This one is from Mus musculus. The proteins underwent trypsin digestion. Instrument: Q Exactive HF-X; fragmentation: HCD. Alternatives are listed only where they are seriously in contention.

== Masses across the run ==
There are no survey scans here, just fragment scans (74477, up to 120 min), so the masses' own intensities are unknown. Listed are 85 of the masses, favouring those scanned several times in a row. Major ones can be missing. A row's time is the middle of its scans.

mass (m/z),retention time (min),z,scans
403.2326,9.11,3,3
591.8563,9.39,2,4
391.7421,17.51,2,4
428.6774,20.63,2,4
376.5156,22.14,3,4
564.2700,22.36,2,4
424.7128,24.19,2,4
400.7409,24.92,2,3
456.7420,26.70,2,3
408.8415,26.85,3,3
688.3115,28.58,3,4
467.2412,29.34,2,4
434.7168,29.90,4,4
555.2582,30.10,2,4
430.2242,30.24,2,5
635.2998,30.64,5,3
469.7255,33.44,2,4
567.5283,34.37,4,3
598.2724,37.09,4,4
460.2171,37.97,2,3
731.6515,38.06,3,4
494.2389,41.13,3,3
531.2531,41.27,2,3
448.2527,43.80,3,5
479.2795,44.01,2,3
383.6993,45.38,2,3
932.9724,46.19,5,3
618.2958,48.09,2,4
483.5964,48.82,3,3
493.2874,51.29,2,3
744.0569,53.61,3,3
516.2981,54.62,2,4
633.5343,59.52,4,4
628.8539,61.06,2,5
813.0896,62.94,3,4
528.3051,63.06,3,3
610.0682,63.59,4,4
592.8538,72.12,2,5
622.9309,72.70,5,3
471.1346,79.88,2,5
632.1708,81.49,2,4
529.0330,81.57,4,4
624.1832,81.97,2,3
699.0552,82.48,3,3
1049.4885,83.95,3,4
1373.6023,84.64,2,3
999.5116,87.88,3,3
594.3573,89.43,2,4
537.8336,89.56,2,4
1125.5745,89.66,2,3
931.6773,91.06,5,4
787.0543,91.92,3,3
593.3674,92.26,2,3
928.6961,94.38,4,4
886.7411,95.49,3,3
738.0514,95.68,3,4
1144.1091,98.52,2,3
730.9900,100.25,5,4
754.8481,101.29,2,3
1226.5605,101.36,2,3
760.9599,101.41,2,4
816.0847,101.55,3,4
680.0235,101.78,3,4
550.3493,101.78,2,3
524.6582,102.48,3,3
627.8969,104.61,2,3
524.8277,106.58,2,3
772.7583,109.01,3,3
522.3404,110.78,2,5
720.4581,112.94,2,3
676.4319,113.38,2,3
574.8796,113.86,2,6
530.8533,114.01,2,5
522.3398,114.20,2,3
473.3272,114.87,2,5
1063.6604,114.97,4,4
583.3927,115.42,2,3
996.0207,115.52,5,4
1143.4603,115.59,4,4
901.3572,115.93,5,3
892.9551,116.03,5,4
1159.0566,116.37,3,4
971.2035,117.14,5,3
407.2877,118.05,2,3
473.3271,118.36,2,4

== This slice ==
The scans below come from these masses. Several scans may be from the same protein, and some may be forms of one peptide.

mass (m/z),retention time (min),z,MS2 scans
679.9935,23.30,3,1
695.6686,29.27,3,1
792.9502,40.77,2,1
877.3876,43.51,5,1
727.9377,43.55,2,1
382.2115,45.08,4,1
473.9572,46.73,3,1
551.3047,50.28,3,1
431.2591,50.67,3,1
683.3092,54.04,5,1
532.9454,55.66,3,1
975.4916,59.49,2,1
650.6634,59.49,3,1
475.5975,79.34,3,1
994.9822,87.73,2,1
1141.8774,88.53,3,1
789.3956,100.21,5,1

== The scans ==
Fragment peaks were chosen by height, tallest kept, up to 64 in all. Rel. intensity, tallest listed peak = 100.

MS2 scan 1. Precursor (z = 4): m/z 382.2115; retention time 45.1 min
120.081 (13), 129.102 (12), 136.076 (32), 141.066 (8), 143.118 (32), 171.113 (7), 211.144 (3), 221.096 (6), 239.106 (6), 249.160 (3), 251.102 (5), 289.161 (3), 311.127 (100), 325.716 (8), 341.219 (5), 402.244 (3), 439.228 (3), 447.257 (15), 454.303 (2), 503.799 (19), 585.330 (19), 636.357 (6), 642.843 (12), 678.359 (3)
Suggested sequence: AVADYLTRPHLGGR - secure
Identified fragments: a2 143.12; Y immonium 136.08; y10++ 585.33; y9++ 503.80; y8++ 447.26; y11++ 642.84; b2 171.11; y6 636.36; y3 289.16; y4 402.24; y12++ 678.36

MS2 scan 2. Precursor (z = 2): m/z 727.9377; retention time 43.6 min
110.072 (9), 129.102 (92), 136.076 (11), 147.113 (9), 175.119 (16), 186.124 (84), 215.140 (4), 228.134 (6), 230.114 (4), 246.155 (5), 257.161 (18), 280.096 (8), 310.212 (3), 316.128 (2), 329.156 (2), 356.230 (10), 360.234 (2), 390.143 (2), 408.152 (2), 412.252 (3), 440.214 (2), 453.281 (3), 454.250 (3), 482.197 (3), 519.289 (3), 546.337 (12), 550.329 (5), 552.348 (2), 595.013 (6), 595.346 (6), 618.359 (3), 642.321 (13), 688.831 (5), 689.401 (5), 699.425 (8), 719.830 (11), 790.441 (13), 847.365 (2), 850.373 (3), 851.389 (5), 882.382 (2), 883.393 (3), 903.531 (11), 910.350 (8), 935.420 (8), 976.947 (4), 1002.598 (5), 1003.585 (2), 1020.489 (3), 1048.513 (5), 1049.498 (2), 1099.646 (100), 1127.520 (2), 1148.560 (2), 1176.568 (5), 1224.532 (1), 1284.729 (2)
Suggested sequence: VAGKPVLTAVSGVTR - secure
Identified fragments: y11 1099.65; int AGK 257.16; y1 175.12; y8 790.44; y9 903.53; b4 356.23; b3 228.13; y7 689.40; y11++ 550.33; y10 1002.60; y6 618.36; y5 519.29; b5 453.28; int PVL 310.21; b6 552.35

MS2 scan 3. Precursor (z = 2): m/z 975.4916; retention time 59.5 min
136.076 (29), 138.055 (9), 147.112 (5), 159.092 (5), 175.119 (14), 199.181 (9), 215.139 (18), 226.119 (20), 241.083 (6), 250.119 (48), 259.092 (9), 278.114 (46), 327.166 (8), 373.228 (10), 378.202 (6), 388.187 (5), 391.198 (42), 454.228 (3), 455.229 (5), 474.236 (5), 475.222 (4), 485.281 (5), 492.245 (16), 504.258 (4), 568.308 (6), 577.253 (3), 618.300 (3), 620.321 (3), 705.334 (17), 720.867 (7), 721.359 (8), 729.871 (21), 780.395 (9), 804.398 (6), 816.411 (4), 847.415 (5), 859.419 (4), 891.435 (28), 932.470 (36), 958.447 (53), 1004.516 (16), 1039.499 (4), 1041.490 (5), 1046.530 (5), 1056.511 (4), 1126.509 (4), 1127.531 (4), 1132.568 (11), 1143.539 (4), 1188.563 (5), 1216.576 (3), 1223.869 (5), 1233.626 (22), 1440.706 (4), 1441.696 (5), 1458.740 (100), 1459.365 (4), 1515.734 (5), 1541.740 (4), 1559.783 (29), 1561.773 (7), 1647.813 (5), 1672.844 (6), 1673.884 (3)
Suggested sequence: NYITPQTQISVSNMPTR - secure
Identified fragments: y13 1458.74; a2 250.12; b2 278.11; b3 391.20; Y immonium 136.08; y14 1559.78; y8 891.44; y11 1233.63; y13++ 729.87; int PQ 226.12; int IT 215.14; y6 705.33; y9 1004.52; b4 492.25; y1 175.12; y10 1132.57; y14++ 780.40; int TPQ 327.17; y13-NH3++ 721.36; y13-H2O++ 720.87; int PQTQI 568.31; y7 804.40; int YIT 378.20; b4-H2O 474.24; y13-NH3 1441.70; y13-H2O 1440.71; b4-NH3 475.22; y4 504.26; y5 618.30

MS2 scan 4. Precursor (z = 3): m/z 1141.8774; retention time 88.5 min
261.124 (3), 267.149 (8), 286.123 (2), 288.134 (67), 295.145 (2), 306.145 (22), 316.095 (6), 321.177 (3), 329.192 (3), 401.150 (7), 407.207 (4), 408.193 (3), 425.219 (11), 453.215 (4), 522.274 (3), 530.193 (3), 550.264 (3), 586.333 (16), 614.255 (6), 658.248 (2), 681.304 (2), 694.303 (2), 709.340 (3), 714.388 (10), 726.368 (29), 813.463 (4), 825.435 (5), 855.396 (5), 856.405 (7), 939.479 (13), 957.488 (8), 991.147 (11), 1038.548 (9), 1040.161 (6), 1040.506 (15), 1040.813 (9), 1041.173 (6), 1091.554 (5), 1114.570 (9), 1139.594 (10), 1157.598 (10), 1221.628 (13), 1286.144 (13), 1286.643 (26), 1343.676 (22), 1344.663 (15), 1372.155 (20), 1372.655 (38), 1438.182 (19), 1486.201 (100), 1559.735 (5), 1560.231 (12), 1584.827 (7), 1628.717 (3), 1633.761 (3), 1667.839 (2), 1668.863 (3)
Suggested sequence: GTFFPMGDEGASSQVGRDAGIGFTVNVPWNGPR - secure
Identified fragments: y29++ 1486.20; b3-H2O 288.13; y27++ isotope 1372.66; y6 726.37; y11 1286.64; b3 306.15; y12 1343.68; y27++ 1372.16; y24++ 1221.63; y8 939.48; y25++ 1286.14; y30++ isotope 1560.23; a4 425.22; y10 1139.59; y22++ 1157.60; y9 1038.55; int FF-CO 267.15; int PMGD 401.15; y15 1584.83; y30+++ 1040.16; y7 825.44; y30++ 1559.74; b4 453.22; int PMGDE 530.19; y3 329.19; b5 550.26; y6-NH3 709.34; a5 522.27; int FF 295.15; int PMG 286.12; b6 681.30

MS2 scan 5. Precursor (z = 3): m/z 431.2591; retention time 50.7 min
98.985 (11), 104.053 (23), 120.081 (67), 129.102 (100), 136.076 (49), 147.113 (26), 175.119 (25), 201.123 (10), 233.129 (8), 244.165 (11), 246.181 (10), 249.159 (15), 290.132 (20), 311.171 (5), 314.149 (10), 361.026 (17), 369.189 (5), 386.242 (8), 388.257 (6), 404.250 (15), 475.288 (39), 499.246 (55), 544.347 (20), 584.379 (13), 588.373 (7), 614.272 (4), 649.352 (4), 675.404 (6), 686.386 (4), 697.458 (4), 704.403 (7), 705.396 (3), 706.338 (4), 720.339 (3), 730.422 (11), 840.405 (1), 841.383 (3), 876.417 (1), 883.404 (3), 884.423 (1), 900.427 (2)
Suggested sequence: LKEVFSIAGTVK - secure
Identified fragments: y1-H2O 129.10; F immonium 120.08; y5 475.29; y1 147.11; y4 404.25; y2 246.18; y4-H2O 386.24; b6 704.40; y6 588.37; y7 675.40; b6-H2O 686.39

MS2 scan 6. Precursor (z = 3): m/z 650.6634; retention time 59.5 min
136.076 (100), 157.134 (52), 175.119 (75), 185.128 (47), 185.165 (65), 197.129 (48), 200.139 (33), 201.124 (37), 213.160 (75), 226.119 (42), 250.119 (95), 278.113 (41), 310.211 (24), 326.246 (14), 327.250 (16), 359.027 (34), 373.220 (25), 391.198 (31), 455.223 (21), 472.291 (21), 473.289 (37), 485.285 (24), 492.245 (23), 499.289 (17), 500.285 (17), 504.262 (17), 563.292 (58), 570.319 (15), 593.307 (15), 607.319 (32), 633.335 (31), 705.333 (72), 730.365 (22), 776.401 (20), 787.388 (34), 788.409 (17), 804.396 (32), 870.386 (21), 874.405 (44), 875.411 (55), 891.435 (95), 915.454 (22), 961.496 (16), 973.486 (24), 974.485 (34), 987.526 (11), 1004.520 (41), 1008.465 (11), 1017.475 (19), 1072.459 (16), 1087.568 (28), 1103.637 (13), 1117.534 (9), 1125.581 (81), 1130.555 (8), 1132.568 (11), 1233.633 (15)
Same neutral mass as scan 3, in a different charge state and at about the same time. Recurring here: that scan's y1, y4, y6, y7, y8, y9, y10 and y11.
Suggested sequence: NYITPQTQISVSNMPTR - secure
Identified fragments: Y immonium 136.08; y8 891.44; a2 250.12; y1 175.12; y6 705.33; y8-NH3 874.41; b2 278.11; y9 1004.52; y7 804.40; b3 391.20; y3 373.22; b4 492.25; int PQTQ 455.22; y4 504.26; y11 1233.63; y10 1132.57

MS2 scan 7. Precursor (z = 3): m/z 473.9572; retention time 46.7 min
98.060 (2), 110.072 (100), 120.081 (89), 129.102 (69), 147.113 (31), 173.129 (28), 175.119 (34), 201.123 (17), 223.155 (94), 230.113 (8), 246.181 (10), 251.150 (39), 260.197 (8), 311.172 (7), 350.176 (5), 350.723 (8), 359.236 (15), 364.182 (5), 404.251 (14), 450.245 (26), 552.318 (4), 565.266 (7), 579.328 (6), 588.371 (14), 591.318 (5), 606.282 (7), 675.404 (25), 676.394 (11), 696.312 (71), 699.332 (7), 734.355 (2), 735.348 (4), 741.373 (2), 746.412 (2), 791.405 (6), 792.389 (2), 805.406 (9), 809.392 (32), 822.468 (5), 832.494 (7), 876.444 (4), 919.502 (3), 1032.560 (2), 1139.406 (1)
Compared with scan 5, the neutral mass is about 128.09 Da heavier. The peaks in common include scan 5's y1, y2, y4, y6 and y7. Moved by the same mass: that scan's b6 to 832.49 (b7 here).
Suggested sequence: KLKEVFSIAGTVK - secure
Identified fragments: F immonium 120.08; y1-H2O 129.10; y1 147.11; y7 675.40; y4 404.25; y6 588.37; y2 246.18; int AGT 230.11; b7 832.49; b11-NH3++ 579.33; y8 822.47

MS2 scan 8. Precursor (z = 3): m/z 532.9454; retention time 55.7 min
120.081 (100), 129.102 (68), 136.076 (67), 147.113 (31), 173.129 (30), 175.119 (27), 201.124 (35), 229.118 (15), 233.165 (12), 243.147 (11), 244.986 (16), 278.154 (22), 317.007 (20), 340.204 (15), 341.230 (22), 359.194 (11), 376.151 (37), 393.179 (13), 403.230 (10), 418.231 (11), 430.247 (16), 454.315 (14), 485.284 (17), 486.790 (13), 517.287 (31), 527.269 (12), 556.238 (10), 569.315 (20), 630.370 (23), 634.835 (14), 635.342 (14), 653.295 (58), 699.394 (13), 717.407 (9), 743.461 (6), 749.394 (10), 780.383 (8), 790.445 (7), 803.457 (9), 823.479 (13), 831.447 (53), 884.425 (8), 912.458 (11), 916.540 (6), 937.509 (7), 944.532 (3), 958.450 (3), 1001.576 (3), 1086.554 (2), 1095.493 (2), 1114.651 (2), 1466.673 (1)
Suggested sequence: NRVFISNIPYDMK - secure
Identified fragments: F immonium 120.08; y1-H2O 129.10; Y immonium 136.08; y5 653.30; b7 831.45; y3-NH3 376.15; int IS 201.12; y1 147.11; b4 517.29; int IS-CO 173.13; b5 630.37; y2 278.15; b6-H2O 699.39; y3 393.18; precursor-NH3+++ 527.27; y4 556.24; b6 717.41; a8 916.54; b8 944.53

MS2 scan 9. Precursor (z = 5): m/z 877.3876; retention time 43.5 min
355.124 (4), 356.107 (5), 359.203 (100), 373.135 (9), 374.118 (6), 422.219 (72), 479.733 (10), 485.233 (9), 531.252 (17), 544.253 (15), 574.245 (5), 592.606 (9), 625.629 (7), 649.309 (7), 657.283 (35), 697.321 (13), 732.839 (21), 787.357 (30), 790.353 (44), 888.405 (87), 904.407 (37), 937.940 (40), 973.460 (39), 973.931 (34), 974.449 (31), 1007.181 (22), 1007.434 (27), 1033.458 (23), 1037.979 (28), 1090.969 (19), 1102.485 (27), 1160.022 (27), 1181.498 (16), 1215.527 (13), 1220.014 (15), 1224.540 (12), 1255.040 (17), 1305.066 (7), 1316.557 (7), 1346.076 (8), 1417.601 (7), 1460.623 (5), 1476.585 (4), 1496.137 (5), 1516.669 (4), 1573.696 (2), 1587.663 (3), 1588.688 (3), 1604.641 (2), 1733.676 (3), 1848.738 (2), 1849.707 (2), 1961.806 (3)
Suggested sequence: unknown

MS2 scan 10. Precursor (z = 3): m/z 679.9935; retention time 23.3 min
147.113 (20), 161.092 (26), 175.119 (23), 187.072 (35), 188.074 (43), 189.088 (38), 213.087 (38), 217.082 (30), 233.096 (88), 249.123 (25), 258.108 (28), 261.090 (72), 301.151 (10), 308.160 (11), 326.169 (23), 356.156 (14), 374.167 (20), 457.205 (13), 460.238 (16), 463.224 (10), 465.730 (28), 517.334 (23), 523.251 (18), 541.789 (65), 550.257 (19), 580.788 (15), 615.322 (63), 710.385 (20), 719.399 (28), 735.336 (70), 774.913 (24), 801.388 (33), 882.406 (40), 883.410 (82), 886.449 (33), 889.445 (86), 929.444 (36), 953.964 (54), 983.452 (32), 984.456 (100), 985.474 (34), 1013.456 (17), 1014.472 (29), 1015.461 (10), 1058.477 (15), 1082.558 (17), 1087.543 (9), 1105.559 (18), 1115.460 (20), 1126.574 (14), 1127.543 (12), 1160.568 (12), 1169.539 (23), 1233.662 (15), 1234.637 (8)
Suggested sequence: MENDESVKEEKSDLKEK - secure
Identified fragments: a2 233.10; y15++ 889.45; b2 261.09; y16++ 953.96; y6 719.40; y13++ 774.91; y4 517.33; y1 147.11; y12++ 710.39; y9 1105.56; y10 1233.66
Likely co-fragmented peptide: TSGQTFANSNSSR (2+), giving y1 175.12; b2 189.09; b4 374.17; y4 463.22; y5 550.26; y7 735.34; y8 882.41; y9 983.45

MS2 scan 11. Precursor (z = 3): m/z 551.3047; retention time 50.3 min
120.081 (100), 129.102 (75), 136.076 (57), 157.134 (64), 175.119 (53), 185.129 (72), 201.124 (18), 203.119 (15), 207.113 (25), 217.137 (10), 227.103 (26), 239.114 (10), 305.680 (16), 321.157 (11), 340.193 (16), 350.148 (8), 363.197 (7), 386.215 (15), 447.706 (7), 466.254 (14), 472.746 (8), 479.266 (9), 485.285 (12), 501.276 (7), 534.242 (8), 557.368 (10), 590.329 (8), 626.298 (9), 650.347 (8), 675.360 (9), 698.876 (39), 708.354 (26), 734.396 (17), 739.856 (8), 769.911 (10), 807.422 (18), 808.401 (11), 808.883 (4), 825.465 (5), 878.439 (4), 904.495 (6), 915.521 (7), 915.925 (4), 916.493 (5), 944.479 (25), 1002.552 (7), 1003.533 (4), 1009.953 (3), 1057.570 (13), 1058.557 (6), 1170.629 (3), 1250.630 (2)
Suggested sequence: IAAPEILHVTTSNSAK - secure
Identified fragments: y1-H2O 129.10; b2 185.13; a2 157.13; y13++ 698.88; y7 708.35; y9 944.48; y2-NH3 201.12; y8 807.42; y14++ 734.40; y13+++ 466.25; y10 1057.57; y15++ 769.91; y9++ 472.75; y12++ 650.35; int PEILH 590.33

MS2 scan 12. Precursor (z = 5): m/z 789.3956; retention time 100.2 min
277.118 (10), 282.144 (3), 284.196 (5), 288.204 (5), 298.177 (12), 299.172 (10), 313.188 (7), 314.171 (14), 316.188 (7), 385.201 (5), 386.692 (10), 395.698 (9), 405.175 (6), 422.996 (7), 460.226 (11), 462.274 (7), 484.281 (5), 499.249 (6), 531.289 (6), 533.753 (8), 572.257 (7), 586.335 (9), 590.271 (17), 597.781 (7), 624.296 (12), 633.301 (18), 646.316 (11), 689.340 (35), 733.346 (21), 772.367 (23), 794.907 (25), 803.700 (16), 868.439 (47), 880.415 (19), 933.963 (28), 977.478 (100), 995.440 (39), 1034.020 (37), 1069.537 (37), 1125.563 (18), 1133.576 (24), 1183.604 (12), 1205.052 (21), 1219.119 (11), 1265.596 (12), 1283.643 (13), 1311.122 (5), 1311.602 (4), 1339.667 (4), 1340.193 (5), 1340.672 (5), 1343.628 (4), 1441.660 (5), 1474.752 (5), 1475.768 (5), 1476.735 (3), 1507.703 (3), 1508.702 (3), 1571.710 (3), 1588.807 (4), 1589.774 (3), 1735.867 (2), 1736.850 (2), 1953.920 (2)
Suggested sequence: SRGMGTVTFEQAIEAVQAISMFNGQFLFDRPMHVK - probable
Identified fragments: y16++ 977.48; y14++ 868.44; y18++ 1069.54; y17++ 1034.02; b7 689.34; y15++ 933.96; y13++ 794.91; y19++ 1133.58; b12++ 633.30; b6 590.27; int AIE 314.17; b12 1265.60; b12-H2O++ 624.30; b9-H2O++ 460.23; int FE 277.12; b8-H2O++ 386.69; int AVQ 299.17; b8++ 395.70; b10++ 533.75; b6-H2O 572.26; b11++ 597.78; int QAI 313.19; int FEQ 405.18; int RPM 385.20; y12 isotope 1475.77; y12 1474.75; y13 1588.81; y14 1735.87

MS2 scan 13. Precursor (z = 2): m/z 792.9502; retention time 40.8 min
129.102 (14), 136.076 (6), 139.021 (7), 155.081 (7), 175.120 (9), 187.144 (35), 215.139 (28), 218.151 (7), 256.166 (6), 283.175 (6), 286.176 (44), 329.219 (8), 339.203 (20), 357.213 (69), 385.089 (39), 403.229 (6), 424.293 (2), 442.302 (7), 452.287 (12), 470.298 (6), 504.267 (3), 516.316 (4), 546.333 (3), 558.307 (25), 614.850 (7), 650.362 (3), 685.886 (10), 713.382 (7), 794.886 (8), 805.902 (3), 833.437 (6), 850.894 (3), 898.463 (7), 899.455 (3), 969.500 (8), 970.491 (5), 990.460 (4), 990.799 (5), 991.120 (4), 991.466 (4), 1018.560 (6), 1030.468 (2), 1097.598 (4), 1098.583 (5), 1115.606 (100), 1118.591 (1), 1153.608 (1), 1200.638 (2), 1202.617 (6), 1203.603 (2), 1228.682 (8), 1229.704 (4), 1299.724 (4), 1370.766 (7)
Suggested sequence: TIAALPGKESTLGQAK - secure
Identified fragments: y11 1115.61; b4 357.21; b3 286.18; a2 187.14; b2 215.14; y11++ 558.31; b4-H2O 339.20; y1-H2O 129.10; b5-H2O 452.29; y14++ 685.89; y12 1228.68; a4 329.22; y12++ 614.85; y14 1370.77; a5 442.30; y2 218.15; int PG 155.08; int IAA 256.17; y10 1018.56; int PGK 283.18; y4 403.23; y8 833.44; b5 470.30; y11-NH3 1098.58; y13 1299.72; y5 516.32; y11-H2O 1097.60; y13++ 650.36

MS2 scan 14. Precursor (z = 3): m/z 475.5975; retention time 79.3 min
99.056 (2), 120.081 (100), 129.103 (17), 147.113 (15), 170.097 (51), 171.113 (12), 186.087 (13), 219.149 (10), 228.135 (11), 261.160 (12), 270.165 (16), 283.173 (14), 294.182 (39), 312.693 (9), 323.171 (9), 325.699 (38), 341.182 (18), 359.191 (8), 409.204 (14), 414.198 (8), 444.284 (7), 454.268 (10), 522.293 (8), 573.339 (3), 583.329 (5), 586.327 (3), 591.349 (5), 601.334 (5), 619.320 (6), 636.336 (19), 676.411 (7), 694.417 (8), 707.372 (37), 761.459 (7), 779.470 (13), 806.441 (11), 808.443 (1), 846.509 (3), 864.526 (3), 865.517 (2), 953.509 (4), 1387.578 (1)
Suggested sequence: LGSTIFVANLDFK - secure
Identified fragments: F immonium 120.08; y2 294.18; y6 707.37; y5 636.34; b4-H2O 341.18; y1-H2O 129.10; y1 147.11; int AN 186.09; int IF 261.16; b2 171.11; int NL 228.14; y7 806.44; b5-H2O 454.27; y4 522.29; b4 359.19; int ANLD 414.20; b6-H2O 601.33; y8 953.51

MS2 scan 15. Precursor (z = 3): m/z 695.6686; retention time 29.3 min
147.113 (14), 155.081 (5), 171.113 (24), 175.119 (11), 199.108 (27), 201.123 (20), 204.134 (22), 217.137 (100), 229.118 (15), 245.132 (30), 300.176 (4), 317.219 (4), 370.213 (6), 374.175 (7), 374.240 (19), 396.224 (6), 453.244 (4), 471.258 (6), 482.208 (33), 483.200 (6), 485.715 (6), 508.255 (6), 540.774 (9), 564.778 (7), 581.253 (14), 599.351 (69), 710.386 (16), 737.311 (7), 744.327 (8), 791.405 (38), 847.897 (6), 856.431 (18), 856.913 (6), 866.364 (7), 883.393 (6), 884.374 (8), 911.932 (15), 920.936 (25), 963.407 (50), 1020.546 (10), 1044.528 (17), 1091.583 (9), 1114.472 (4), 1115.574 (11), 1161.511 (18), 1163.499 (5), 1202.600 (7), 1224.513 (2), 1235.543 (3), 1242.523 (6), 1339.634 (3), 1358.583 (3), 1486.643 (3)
Suggested sequence: MLEEKDHSASTEQPQGLGK - secure
Identified fragments: a2 217.14; y6 599.35; b2 245.13; y17++ 920.94; int GL 171.11; y2 204.13; y4 374.24; y10 1044.53; y7-NH3 710.39; y17-H2O++ 911.93; y1 147.11; y11 1115.57; b3 374.18; y12 1202.60; b7-NH3 866.36; b7 883.39; y16-NH3++ 847.90; int PQGL 396.22; b8++ 485.72; int PQGLG 453.24; y6++ 300.18; y3 317.22; b13 1486.64; b12 1358.58

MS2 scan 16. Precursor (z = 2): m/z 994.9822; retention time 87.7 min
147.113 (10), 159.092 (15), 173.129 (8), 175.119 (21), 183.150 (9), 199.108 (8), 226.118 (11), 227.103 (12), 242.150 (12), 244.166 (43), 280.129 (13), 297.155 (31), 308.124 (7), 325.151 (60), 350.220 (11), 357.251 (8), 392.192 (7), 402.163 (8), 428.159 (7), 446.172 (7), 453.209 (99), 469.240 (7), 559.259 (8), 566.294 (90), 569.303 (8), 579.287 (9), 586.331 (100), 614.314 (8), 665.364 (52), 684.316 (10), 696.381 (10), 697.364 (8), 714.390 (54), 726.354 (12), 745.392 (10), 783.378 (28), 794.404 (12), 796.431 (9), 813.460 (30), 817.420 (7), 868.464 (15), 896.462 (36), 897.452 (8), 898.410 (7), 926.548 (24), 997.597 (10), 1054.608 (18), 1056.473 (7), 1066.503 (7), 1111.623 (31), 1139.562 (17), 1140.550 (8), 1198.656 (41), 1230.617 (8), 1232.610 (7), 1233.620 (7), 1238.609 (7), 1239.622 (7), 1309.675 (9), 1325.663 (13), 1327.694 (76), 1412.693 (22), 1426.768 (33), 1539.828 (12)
Suggested sequence: ASMSSLSSVDEVYEFIPK - probable
Identified fragments: y2 244.17; y12 1412.69; y9 1139.56; y11 1325.66; y1 147.11; y6 796.43; y3 357.25; b6-H2O 559.26; b5-H2O 446.17

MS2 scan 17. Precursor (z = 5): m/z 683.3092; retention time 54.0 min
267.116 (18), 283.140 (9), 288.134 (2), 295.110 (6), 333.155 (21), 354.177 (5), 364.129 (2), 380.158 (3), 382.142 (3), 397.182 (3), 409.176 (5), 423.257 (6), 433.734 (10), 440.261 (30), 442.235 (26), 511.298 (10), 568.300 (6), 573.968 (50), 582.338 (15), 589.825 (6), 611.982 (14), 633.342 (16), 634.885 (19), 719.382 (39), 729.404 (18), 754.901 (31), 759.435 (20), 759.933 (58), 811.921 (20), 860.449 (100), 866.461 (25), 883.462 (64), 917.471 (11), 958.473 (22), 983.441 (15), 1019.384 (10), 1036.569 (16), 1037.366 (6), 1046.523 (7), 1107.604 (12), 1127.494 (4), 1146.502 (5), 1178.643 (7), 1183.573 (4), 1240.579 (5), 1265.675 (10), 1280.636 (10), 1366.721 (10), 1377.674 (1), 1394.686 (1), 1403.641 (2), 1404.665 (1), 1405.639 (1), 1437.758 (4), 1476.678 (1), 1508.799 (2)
Suggested sequence: unknown

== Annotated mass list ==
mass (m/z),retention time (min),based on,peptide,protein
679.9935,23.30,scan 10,MENDESVKEEKSDLKEK,Myef2
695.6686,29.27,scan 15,MLEEKDHSASTEQPQGLGK,Zc3hav1l
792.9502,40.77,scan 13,TIAALPGKESTLGQAK,Hdac6
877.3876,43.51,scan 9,unassigned,-
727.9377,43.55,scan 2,VAGKPVLTAVSGVTR,Zc3h11a
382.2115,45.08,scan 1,AVADYLTRPHLGGR,Tfap2c
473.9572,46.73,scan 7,KLKEVFSIAGTVK,Myef2
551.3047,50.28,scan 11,IAAPEILHVTTSNSAK,Resf1
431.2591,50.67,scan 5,LKEVFSIAGTVK,Myef2
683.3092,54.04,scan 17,unassigned,-
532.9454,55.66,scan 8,NRVFISNIPYDMK,Myef2
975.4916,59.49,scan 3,NYITPQTQISVSNMPTR,Resf1
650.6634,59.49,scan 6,NYITPQTQISVSNMPTR,Resf1
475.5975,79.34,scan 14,LGSTIFVANLDFK,Myef2
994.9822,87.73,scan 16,ASMSSLSSVDEVYEFIPK,Foxn2
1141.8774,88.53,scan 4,GTFFPMGDEGASSQVGRDAGIGFTVNVPWNGPR,Hdac6
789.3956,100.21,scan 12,SRGMGTVTFEQAIEAVQAISMFNGQFLFDRPMHVK,Myef2

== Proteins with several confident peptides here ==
- Scans 3, 6 and 11: 2 peptides of Retroelement silencing factor 1 (Resf1, Q5DTW7). These scans cover residues 80-96 and 1078-1093 of its 1521 residues.
- Scans 4 and 13: 2 peptides of Protein deacetylase HDAC6 (Hdac6, Q9Z2V5). These scans cover residues 676-708 and 881-896 of its 1149 residues.
- Scans 5, 7, 8, 10, 12 and 14: 6 peptides of Myelin expression factor 2 (Myef2, Q8C854). These scans cover residues 45-61, 91-103, 222-234, 239-251 and 263-297 of its 591 residues.